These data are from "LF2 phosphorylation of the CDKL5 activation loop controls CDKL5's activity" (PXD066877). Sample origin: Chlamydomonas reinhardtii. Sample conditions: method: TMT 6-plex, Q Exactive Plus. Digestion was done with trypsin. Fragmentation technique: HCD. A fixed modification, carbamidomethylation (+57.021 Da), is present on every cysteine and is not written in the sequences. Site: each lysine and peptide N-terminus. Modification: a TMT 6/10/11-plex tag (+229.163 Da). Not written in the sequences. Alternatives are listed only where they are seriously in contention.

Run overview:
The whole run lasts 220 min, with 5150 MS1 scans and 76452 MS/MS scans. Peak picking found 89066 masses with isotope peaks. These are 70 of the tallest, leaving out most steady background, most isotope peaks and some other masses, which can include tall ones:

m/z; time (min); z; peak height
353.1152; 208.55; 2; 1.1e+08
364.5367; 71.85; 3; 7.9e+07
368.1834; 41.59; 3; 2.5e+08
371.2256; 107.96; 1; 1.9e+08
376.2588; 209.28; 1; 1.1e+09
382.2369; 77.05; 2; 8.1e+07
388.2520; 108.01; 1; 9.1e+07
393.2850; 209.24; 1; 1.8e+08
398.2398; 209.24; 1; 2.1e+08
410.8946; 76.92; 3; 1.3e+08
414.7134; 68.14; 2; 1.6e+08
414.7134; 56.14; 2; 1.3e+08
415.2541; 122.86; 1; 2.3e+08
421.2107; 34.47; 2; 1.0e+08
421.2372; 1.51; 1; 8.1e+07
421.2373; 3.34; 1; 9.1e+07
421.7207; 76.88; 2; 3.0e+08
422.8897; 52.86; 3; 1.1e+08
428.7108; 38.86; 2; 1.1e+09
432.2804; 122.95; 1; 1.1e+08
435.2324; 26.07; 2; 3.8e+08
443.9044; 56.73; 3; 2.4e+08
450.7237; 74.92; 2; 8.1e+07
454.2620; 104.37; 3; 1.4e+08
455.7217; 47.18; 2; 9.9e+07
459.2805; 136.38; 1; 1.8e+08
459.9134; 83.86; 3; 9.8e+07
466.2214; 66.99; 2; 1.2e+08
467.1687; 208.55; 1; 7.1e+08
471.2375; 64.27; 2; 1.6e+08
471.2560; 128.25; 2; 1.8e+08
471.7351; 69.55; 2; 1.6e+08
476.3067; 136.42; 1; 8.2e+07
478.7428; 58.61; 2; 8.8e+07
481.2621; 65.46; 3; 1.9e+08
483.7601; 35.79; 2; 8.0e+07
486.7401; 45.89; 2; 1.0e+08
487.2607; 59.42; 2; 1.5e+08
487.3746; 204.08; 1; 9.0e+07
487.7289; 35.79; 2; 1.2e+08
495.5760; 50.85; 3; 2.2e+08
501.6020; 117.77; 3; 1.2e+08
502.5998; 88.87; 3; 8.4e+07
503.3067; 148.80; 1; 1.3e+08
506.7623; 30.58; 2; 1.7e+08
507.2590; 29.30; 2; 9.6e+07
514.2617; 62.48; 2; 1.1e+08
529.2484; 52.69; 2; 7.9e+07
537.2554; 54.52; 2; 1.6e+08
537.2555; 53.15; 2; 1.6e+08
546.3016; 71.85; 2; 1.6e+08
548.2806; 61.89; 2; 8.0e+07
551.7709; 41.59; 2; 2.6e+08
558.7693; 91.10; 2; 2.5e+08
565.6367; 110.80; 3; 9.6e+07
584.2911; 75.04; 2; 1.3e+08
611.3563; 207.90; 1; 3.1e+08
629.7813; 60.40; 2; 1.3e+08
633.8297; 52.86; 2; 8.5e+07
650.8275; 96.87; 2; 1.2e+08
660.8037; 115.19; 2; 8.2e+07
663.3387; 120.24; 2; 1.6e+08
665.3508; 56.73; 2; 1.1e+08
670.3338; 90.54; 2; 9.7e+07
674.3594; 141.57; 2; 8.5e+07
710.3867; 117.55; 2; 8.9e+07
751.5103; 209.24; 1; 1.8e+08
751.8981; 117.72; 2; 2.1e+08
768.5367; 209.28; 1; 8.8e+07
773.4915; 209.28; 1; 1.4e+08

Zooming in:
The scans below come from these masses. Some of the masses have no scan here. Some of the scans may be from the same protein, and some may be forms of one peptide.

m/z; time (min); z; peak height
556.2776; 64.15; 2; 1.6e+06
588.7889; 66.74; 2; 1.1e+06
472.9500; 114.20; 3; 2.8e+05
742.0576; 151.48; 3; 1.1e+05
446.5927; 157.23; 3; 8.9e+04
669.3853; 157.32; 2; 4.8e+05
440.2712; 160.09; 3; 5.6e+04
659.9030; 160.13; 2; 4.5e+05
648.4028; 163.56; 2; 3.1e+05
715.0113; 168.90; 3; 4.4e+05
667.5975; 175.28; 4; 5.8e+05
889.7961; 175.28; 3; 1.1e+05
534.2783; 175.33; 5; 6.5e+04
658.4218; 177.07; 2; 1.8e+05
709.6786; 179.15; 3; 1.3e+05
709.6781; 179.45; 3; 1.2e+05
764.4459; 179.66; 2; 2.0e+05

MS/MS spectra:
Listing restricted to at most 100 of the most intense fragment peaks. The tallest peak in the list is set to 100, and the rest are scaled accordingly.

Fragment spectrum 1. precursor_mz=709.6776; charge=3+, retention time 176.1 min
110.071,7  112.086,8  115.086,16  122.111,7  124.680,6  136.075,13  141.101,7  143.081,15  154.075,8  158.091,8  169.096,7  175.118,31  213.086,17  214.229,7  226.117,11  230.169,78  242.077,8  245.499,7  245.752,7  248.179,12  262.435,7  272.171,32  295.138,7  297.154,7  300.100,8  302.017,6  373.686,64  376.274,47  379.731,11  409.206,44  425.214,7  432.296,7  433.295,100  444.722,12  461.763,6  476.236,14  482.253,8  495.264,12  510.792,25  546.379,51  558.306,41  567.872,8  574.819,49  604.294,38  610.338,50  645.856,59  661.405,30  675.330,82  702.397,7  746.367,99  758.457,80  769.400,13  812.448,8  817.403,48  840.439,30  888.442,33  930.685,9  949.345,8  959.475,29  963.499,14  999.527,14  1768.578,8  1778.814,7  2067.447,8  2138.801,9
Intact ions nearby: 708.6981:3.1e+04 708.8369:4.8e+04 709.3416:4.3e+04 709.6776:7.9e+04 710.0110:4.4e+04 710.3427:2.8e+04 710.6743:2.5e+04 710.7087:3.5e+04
Proposed peptide: MDGAAAAAAAGS[Phospho]DPDLGK, 99%
Peaks accounted for: 376.274 = y1+, 433.295 = y2+, 546.379 = y3+, 661.405 = y4+, 758.457 = y5+, 379.731 = y5++, 476.236 = b2+, 604.294 = b4+, 675.330 = b5+, 746.367 = b6+, 817.403 = b7+, 888.442 = b8+, 959.475 = b9+, 999.527 = y8-H3PO4+, 115.086 = int AA-CO, 143.081 = int AA, 213.086 = int DP, 230.169 = tag ion

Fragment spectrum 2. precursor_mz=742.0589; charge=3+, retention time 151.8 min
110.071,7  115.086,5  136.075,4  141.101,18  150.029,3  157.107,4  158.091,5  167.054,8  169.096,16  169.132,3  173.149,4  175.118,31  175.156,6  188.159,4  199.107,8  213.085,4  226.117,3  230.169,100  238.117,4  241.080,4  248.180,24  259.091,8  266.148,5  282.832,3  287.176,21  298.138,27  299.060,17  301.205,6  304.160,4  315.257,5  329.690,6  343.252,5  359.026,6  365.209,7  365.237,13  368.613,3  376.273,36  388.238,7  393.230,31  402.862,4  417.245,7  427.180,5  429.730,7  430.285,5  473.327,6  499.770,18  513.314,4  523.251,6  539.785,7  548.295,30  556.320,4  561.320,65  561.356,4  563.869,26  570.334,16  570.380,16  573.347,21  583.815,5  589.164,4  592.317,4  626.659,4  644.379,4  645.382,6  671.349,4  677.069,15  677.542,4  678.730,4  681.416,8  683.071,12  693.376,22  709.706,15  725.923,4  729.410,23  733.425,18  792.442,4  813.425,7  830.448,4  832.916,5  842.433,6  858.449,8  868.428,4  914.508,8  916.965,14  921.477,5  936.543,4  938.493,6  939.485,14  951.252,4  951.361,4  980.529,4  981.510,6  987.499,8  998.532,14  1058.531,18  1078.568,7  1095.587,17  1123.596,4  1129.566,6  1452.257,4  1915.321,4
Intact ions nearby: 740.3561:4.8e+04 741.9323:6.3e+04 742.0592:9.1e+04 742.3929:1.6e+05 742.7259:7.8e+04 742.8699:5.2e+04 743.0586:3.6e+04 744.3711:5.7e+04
Proposed peptide: YPAPAEEAAPPAAADLRER, 99%
Peaks accounted for: 175.118 = y1+, 304.160 = y2+, 573.347 = y4+, 287.176 = y4++, 830.448 = y7+, 998.532 = y9+, 499.770 = y9++, 1095.587 = y10+, 548.295 = y10++, 583.815 = y11++, 393.230 = b1+, 561.320 = b3+, 729.410 = b5+, 858.449 = b6+, 987.499 = b7+, 1058.531 = b8+, 1129.566 = b9+, 157.107 = y1-H2O+, 158.091 = y1-NH3+, 556.320 = y4-NH3+, 671.349 = y5-NH3+, 813.425 = y7-NH3+, 980.529 = y9-H2O+, 981.510 = y9-NH3+, 1078.568 = y10-NH3+, 539.785 = y10-NH3++, 365.237 = a1+, 266.148 = int PAP, 298.138 = int PAE, 427.180 = int PAEE, 523.251 = int PPAAAD, 136.075 = Y immonium, 230.169 = tag ion

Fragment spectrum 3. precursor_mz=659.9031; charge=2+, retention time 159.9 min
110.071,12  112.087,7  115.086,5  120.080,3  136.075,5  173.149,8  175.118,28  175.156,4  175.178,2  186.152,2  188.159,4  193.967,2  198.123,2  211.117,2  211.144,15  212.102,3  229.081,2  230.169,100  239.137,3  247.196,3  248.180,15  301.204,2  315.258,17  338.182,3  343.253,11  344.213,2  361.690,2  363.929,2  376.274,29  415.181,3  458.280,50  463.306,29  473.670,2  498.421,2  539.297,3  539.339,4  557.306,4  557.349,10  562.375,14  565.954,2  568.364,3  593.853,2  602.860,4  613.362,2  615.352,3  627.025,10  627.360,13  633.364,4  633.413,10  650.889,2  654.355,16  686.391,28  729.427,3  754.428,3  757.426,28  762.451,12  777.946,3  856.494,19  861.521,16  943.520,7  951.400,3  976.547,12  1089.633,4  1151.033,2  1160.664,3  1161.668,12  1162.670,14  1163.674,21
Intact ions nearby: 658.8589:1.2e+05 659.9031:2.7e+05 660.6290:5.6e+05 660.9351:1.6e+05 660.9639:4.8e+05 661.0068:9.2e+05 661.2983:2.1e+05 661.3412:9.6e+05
Proposed peptide: IDVEAVSK, 99%
Peaks accounted for: 376.274 = y1+, 463.306 = y2+, 562.375 = y3+, 633.413 = y4+, 762.451 = y5+, 861.521 = y6+, 976.547 = y7+, 343.253 = b1+, 458.280 = b2+, 557.349 = b3+, 686.391 = b4+, 757.426 = b5+, 856.494 = b6+, 943.520 = b7+, 539.339 = b3-H2O+, 315.258 = a1+, 729.427 = a5+, 650.889 = prec-H2O++, 415.181 = int DVEA, 230.169 = tag ion

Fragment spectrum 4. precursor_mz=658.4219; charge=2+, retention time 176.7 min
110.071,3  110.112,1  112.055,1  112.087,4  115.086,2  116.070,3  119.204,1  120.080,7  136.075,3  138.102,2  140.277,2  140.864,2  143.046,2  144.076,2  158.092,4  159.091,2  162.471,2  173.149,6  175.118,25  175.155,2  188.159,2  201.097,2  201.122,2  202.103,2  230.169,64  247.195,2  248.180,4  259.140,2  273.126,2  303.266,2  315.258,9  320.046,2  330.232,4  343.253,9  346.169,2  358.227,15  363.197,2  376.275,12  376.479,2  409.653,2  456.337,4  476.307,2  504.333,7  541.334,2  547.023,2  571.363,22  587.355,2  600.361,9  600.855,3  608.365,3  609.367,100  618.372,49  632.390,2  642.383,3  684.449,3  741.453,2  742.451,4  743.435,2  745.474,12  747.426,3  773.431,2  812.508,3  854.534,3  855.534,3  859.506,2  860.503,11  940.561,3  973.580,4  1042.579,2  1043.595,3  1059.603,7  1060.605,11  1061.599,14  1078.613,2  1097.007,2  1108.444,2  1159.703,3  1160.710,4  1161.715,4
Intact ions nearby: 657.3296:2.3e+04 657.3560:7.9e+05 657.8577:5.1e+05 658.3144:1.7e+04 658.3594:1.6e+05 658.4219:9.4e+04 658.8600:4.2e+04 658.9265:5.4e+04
Proposed peptide: LLDIQQK, 99%
Peaks accounted for: 376.275 = y1+, 504.333 = y2+, 632.390 = y3+, 745.474 = y4+, 860.503 = y5+, 973.580 = y6+, 343.253 = b1+, 456.337 = b2+, 571.363 = b3+, 684.449 = b4+, 812.508 = b5+, 940.561 = b6+, 315.258 = a1+, 230.169 = tag ion

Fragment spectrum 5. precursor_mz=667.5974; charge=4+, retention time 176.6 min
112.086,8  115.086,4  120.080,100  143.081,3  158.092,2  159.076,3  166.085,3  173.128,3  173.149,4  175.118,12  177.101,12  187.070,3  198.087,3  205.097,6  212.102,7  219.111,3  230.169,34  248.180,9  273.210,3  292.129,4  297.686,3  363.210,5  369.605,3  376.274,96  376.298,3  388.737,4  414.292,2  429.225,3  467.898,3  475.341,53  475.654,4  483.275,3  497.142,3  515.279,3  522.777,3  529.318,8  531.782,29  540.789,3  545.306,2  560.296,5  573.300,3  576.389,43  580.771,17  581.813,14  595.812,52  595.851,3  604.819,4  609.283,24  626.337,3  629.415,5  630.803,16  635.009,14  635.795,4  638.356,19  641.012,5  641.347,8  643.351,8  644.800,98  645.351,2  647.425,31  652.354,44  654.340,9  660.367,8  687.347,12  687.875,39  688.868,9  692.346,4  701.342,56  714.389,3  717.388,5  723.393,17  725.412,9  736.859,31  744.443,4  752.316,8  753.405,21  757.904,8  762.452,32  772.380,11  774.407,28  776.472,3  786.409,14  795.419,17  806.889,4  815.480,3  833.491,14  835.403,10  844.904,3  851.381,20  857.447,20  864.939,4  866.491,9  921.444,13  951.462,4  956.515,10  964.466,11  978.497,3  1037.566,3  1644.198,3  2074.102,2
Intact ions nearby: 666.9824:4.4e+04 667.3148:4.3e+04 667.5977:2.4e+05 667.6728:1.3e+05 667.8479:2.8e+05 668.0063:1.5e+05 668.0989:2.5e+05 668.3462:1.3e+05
Proposed peptide: AHRIS[Phospho]GGGDGALAASGFADATVK, 99%
Peaks accounted for: 376.274 = y1+, 475.341 = y2+, 576.389 = y3+, 647.425 = y4+, 762.452 = y5+, 833.491 = y6+, 297.686 = b3++, 580.771 = b9++, 609.283 = b10++, 644.800 = b11++, 701.342 = b12++, 467.898 = b12+++, 736.859 = b13++, 772.380 = b14++, 629.415 = y4-H2O+, 744.443 = y5-H2O+, 815.480 = y6-H2O+, 717.388 = y13-NH3++, 776.472 = b5-H3PO4+, 388.737 = b5-H3PO4++, 531.782 = b9-H3PO4++, 560.296 = b10-H3PO4++, 595.812 = b11-H3PO4++, 635.795 = b11-H2O++, 652.354 = b12-H3PO4++, 687.875 = b13-H3PO4++, 723.393 = b14-H3PO4++, 806.889 = b15-H2O++, 795.419 = b16-H3PO4++, 835.403 = b16-H2O++, 273.210 = a1+, 115.086 = int AA-CO, 143.081 = int AA, 159.076 = int AS, 177.101 = int GF-CO, 187.070 = int AD, 205.097 = int GF, 219.111 = int FA, 292.129 = int SGF, 112.086 = R-NH3 immonium, 120.080 = F immonium, 230.169 = tag ion

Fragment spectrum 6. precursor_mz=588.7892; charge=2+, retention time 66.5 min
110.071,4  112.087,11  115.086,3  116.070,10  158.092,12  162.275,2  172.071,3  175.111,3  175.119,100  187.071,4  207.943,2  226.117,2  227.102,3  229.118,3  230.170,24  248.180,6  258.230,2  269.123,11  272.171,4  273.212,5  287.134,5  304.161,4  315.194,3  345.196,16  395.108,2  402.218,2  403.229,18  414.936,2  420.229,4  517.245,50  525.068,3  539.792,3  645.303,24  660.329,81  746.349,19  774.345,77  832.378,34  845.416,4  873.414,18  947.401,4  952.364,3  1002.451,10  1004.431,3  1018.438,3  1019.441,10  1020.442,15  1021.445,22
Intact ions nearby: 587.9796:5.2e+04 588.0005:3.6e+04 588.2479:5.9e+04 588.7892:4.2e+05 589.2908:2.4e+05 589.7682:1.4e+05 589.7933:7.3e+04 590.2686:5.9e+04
Proposed peptide: DGDAGEVER, 99%
Peaks accounted for: 175.119 = y1+, 304.161 = y2+, 403.229 = y3+, 660.329 = y6+, 832.378 = y8+, 345.196 = b1+, 402.218 = b2+, 517.245 = b3+, 645.303 = b5+, 774.345 = b6+, 873.414 = b7+, 1002.451 = b8+, 158.092 = y1-NH3+, 287.134 = y2-NH3+, 746.349 = a6+, 845.416 = a7+, 187.071 = int DA, 229.118 = int EV, 112.087 = R-NH3 immonium, 230.170 = tag ion

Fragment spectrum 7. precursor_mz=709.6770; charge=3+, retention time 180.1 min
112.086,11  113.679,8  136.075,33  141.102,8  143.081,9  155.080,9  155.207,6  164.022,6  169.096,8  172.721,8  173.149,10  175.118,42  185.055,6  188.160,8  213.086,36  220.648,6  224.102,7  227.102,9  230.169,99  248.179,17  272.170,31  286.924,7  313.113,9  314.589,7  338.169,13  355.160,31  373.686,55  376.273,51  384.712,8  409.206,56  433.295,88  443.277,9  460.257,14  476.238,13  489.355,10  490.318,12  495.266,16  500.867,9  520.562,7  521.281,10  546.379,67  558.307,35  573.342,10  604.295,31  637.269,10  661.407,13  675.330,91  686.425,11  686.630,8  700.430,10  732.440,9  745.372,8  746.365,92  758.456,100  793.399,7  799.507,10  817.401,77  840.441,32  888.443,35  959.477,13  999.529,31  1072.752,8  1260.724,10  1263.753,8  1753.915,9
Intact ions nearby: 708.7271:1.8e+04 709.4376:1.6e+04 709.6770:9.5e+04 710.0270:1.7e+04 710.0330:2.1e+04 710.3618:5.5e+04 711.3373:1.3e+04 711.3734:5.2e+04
The same precursor as scan 1, but 4 min later. Shared peaks include scan 1's b7+, b8+, b9+, y1+, y2+, y3+, y4+ and y5+.
Proposed peptide: MDGAAAAAAAGS[Phospho]DPDLGK, 99%
Peaks accounted for: 376.273 = y1+, 433.295 = y2+, 546.379 = y3+, 661.407 = y4+, 758.456 = y5+, 476.238 = b2+, 604.295 = b4+, 675.330 = b5+, 746.365 = b6+, 817.401 = b7+, 888.443 = b8+, 959.477 = b9+, 999.529 = y8-H3PO4+, 143.081 = int AA, 213.086 = int DP, 230.169 = tag ion

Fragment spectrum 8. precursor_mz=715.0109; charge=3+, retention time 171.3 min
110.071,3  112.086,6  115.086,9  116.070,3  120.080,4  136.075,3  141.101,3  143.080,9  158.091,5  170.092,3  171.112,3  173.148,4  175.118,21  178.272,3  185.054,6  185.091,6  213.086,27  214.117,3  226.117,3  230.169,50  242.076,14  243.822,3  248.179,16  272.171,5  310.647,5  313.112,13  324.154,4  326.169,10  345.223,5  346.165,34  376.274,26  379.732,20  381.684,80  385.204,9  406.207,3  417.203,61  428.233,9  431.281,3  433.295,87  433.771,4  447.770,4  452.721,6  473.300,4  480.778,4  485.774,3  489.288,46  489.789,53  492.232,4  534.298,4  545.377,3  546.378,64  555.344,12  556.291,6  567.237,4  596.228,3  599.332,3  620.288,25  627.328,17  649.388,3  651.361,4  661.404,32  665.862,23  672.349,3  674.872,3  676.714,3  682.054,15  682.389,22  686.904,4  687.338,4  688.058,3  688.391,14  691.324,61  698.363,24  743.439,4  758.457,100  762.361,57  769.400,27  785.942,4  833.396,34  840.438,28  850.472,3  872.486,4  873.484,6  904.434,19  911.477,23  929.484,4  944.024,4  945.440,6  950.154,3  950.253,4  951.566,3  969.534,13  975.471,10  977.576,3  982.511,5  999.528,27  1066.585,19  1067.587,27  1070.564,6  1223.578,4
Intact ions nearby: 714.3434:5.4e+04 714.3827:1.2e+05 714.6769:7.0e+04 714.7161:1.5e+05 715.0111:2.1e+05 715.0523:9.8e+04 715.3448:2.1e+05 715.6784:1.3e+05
Relative to scan 1, this peptide measures about 16.00 Da heavier. The peaks in common include scan 1's y1+, y2+, y3+, y4+, y5+ and y5++. Shifted by that mass: scan 1's b2+ to 492.232, b4+ to 620.288, b5+ to 691.324, b6+ to 762.361, b7+ to 833.396.
Proposed peptide: M[Oxidation]DGAAAAAAAGS[Phospho]DPDLGK, 99%
Peaks accounted for: 376.274 = y1+, 433.295 = y2+, 546.378 = y3+, 661.404 = y4+, 758.457 = y5+, 379.732 = y5++, 873.484 = y6+, 492.232 = b2+, 620.288 = b4+, 691.324 = b5+, 762.361 = b6+, 833.396 = b7+, 904.434 = b8+, 975.471 = b9+, 999.528 = y8-H3PO4+, 1070.564 = y9-H3PO4+, 428.233 = b2-CH4SO+, 556.291 = b4-CH4SO+, 627.328 = b5-CH4SO+, 698.363 = b6-CH4SO+, 769.400 = b7-CH4SO+, 840.438 = b8-CH4SO+, 911.477 = b9-CH4SO+, 982.511 = b10-CH4SO+, 214.117 = int AAA, 326.169 = int PDL, 230.169 = tag ion

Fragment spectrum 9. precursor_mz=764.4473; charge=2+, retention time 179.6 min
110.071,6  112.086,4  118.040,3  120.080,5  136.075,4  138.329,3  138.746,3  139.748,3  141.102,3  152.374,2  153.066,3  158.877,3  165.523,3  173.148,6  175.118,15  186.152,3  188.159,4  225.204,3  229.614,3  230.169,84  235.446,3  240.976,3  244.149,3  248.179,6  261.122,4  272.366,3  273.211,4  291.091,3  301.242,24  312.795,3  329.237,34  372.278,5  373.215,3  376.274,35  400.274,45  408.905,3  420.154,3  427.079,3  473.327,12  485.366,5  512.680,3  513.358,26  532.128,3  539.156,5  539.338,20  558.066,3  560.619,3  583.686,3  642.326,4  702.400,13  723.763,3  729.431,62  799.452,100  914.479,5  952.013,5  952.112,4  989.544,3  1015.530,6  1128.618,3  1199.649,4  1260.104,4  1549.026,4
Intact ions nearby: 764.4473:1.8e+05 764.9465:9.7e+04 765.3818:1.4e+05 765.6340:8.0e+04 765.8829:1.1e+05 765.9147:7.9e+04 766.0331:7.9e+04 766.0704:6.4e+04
Proposed peptide: VAITDPYYK, 99%
Peaks accounted for: 376.274 = y1+, 539.338 = y2+, 702.400 = y3+, 799.452 = y4+, 914.479 = y5+, 1015.530 = y6+, 1128.618 = y7+, 1199.649 = y8+, 329.237 = b1+, 400.274 = b2+, 513.358 = b3+, 729.431 = b5+, 989.544 = b7+, 301.242 = a1+, 372.278 = a2+, 485.366 = a3+, 261.122 = int PY, 136.075 = Y immonium, 230.169 = tag ion

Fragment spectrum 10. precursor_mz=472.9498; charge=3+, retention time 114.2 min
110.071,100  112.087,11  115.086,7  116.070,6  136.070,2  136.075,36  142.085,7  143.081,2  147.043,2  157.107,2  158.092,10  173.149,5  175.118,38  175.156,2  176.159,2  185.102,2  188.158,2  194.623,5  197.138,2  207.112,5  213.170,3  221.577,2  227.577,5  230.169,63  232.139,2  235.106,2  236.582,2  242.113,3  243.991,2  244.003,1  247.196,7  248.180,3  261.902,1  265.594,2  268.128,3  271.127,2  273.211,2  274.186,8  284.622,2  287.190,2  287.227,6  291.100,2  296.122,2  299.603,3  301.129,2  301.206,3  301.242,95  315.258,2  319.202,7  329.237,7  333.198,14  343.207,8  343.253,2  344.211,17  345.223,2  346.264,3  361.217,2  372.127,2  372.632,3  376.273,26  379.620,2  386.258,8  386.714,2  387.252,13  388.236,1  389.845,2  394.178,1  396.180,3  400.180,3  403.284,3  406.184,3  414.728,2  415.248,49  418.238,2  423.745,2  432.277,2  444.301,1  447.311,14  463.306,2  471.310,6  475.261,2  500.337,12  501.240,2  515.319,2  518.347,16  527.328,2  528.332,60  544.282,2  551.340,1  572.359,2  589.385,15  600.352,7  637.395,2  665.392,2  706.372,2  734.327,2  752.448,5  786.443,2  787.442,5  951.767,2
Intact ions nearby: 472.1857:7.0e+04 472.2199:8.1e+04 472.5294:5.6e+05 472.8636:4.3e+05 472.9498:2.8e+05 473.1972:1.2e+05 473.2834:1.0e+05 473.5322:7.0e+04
Proposed peptide: NALHYAAAK, 99%
Peaks accounted for: 376.273 = y1+, 447.311 = y2+, 518.347 = y3+, 589.385 = y4+, 752.448 = y5+, 344.211 = b1+, 415.248 = b2+, 528.332 = b3+, 665.392 = b4+, 333.198 = b4++, 414.728 = b5++, 572.359 = y4-NH3+, 387.252 = a2+, 500.337 = a3+, 637.395 = a4+, 115.086 = int AA-CO, 143.081 = int AA, 207.112 = int YA-CO, 235.106 = int YA, 301.129 = int HY, 110.071 = H immonium, 136.075 = Y immonium, 230.169 = tag ion

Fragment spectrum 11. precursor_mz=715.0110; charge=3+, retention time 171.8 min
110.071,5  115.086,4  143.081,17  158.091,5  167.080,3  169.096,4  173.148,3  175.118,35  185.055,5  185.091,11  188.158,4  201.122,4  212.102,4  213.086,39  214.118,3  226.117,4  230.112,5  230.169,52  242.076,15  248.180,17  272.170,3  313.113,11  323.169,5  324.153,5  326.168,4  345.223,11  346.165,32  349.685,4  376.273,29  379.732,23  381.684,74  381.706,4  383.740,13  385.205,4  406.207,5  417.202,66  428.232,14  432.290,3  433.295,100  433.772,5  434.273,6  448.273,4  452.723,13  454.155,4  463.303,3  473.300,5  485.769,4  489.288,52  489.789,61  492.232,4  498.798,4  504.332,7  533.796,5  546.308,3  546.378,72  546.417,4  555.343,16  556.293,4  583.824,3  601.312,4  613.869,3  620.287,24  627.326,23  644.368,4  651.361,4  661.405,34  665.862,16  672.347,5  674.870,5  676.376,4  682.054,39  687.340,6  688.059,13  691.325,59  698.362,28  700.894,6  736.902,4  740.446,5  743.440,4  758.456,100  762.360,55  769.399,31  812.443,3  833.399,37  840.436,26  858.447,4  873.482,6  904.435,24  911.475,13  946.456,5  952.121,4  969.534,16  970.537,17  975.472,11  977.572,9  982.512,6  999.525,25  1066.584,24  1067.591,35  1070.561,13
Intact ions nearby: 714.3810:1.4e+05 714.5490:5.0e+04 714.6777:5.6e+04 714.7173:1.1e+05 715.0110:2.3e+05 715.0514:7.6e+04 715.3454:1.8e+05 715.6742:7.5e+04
The same precursor as scan 8. The peaks in common include that scan's b9+, y1+, y2+, y3+, y4+, y5+, y5++ and y6+.
Proposed peptide: M[Oxidation]DGAAAAAAAGS[Phospho]DPDLGK, 99%
Peaks accounted for: 376.273 = y1+, 433.295 = y2+, 546.378 = y3+, 661.405 = y4+, 758.456 = y5+, 379.732 = y5++, 873.482 = y6+, 492.232 = b2+, 620.287 = b4+, 691.325 = b5+, 762.360 = b6+, 833.399 = b7+, 904.435 = b8+, 975.472 = b9+, 740.446 = y5-H2O+, 999.525 = y8-H3PO4+, 1070.561 = y9-H3PO4+, 428.232 = b2-CH4SO+, 556.293 = b4-CH4SO+, 627.326 = b5-CH4SO+, 698.362 = b6-CH4SO+, 769.399 = b7-CH4SO+, 840.436 = b8-CH4SO+, 911.475 = b9-CH4SO+, 982.512 = b10-CH4SO+, 214.118 = int AAA, 326.168 = int PDL, 230.169 = tag ion

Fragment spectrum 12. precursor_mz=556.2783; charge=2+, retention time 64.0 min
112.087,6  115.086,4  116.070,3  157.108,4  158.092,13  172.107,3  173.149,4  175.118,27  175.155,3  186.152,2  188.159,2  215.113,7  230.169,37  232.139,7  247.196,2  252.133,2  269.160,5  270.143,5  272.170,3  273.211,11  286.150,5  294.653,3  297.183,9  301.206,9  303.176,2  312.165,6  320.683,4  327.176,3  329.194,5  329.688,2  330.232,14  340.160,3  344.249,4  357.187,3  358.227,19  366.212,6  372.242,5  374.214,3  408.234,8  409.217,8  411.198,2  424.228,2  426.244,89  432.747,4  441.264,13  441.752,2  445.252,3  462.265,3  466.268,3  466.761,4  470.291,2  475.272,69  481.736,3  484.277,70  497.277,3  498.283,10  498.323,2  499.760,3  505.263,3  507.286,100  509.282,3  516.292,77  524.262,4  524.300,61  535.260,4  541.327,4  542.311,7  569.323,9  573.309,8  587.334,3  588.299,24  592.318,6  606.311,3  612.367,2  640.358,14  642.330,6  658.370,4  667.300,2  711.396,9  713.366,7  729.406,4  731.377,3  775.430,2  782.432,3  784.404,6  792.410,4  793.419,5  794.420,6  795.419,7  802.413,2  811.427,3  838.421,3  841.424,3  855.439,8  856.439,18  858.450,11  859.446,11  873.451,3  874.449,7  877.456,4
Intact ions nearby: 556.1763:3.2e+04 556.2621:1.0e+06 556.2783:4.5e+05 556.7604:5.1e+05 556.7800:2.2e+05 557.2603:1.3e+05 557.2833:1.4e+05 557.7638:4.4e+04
Proposed peptide: AAS[Phospho]GAAAAGR, 99%
Peaks accounted for: 175.118 = y1+, 232.139 = y2+, 303.176 = y3+, 374.214 = y4+, 445.252 = y5+, 516.292 = y6+, 573.309 = y7+, 301.206 = b1+, 372.242 = b2+, 667.300 = b5+, 157.108 = y1-H2O+, 158.092 = y1-NH3+, 215.113 = y2-NH3+, 286.150 = y3-NH3+, 357.187 = y4-NH3+, 642.330 = y8-H3PO4+, 713.366 = y9-H3PO4+, 441.264 = b3-H3PO4+, 498.283 = b4-H3PO4+, 569.323 = b5-H3PO4+, 640.358 = b6-H3PO4+, 711.396 = b7-H3PO4+, 782.432 = b8-H3PO4+, 273.211 = a1+, 344.249 = a2+, 507.286 = prec-H3PO4++, 112.087 = R-NH3 immonium, 230.169 = tag ion

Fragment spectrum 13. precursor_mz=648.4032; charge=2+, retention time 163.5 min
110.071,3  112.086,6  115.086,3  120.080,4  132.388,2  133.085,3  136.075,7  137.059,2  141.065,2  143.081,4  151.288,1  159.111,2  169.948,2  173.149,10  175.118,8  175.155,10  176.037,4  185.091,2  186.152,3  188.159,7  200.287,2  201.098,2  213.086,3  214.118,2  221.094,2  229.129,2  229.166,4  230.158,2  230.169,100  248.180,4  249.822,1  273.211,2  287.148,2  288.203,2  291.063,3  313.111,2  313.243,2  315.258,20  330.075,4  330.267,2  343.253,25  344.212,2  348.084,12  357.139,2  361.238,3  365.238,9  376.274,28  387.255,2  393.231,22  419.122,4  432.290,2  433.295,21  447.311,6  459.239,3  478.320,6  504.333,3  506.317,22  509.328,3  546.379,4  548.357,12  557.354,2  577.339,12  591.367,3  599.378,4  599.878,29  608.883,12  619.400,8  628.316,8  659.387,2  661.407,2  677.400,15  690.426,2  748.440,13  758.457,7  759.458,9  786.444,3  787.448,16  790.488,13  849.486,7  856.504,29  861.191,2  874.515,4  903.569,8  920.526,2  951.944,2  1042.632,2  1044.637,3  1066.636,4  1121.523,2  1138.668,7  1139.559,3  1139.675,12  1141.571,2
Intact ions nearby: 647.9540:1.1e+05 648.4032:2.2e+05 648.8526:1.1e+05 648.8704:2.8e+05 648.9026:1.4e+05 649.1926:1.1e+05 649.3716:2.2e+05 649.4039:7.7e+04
Proposed peptide: YLIETAK, 99%
Peaks accounted for: 376.274 = y1+, 447.311 = y2+, 548.357 = y3+, 677.400 = y4+, 790.488 = y5+, 903.569 = y6+, 393.231 = b1+, 506.317 = b2+, 619.400 = b3+, 748.440 = b4+, 849.486 = b5+, 920.526 = b6+, 659.387 = y4-H2O+, 365.238 = a1+, 478.320 = a2+, 136.075 = Y immonium, 230.169 = tag ion

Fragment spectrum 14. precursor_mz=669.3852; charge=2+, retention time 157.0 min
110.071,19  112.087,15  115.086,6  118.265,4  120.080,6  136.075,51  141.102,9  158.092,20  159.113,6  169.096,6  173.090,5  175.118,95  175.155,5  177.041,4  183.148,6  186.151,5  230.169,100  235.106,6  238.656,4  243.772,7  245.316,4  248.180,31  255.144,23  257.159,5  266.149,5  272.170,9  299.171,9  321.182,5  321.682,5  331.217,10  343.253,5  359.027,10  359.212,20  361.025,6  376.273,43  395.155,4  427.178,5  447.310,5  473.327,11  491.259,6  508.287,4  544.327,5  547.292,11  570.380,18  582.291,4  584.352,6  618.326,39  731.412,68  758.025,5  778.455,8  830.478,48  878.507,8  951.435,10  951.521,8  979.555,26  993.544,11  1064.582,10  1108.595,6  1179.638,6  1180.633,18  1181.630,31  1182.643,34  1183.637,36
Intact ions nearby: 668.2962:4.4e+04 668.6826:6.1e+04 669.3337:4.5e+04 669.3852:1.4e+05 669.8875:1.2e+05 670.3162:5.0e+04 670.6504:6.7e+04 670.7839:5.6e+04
Proposed peptide: ETSALVYAVR, 99%
Peaks accounted for: 175.118 = y1+, 508.287 = y4+, 878.507 = y8+, 979.555 = y9+, 359.212 = b1+, 547.292 = b3+, 618.326 = b4+, 731.412 = b5+, 830.478 = b6+, 993.544 = b7+, 1064.582 = b8+, 158.092 = y1-NH3+, 257.159 = y2-NH3+, 491.259 = y4-NH3+, 331.217 = a1+, 235.106 = int YA, 112.087 = R-NH3 immonium, 136.075 = Y immonium, 230.169 = tag ion

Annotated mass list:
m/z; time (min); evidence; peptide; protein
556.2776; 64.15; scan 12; AAS[Phospho]GAAAAGR; Flagellar associated protein (A0A2K3CXH6)
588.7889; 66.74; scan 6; DGDAGEVER; Flagellar associated protein (A0A2K3CXH6)
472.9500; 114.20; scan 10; NALHYAAAK; Flagellar associated protein (A0A2K3CXH6)
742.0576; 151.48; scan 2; YPAPAEEAAPPAAADLRER; Flagellar associated protein (A0A2K3CXH6)
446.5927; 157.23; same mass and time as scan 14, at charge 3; ETSALVYAVR; Flagellar associated protein (A0A2K3CXH6)
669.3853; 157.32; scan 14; ETSALVYAVR; Flagellar associated protein (A0A2K3CXH6)
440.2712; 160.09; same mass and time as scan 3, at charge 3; IDVEAVSK; Flagellar associated protein (A0A2K3CXH6)
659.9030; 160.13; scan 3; IDVEAVSK; Flagellar associated protein (A0A2K3CXH6)
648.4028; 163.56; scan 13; YLIETAK; Flagellar associated protein (A0A2K3CXH6)
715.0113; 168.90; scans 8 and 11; M[Oxidation]DGAAAAAAAGS[Phospho]DPDLGK; Flagellar associated protein (A0A2K3CXH6)
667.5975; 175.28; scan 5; AHRIS[Phospho]GGGDGALAASGFADATVK; Flagellar associated protein (A0A2K3CXH6)
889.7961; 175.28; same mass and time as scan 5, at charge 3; AHRIS[Phospho]GGGDGALAASGFADATVK; Flagellar associated protein (A0A2K3CXH6)
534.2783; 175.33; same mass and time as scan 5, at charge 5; AHRIS[Phospho]GGGDGALAASGFADATVK; Flagellar associated protein (A0A2K3CXH6)
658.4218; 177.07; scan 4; LLDIQQK; Flagellar associated protein (A0A2K3CXH6)
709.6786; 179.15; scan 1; MDGAAAAAAAGS[Phospho]DPDLGK; Flagellar associated protein (A0A2K3CXH6)
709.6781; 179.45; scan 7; MDGAAAAAAAGS[Phospho]DPDLGK; Flagellar associated protein (A0A2K3CXH6)
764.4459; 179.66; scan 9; VAITDPYYK; Flagellar associated protein (A0A2K3CXH6)

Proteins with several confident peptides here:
- Scans 1, 2, 3, 4, 5, 6, 7, 8, 9, 10, 11, 12, 13 and 14: 11 peptides of Flagellar associated protein (CHLRE_14g614850v5, A0A2K3CXH6). These scans cover residues 40-48, 293-301, 541-555, 729-746, 766-788, 1053-1062, 1232-1240, 1282-1300, 1369-1378 and 1852-1858 of its 2057 residues.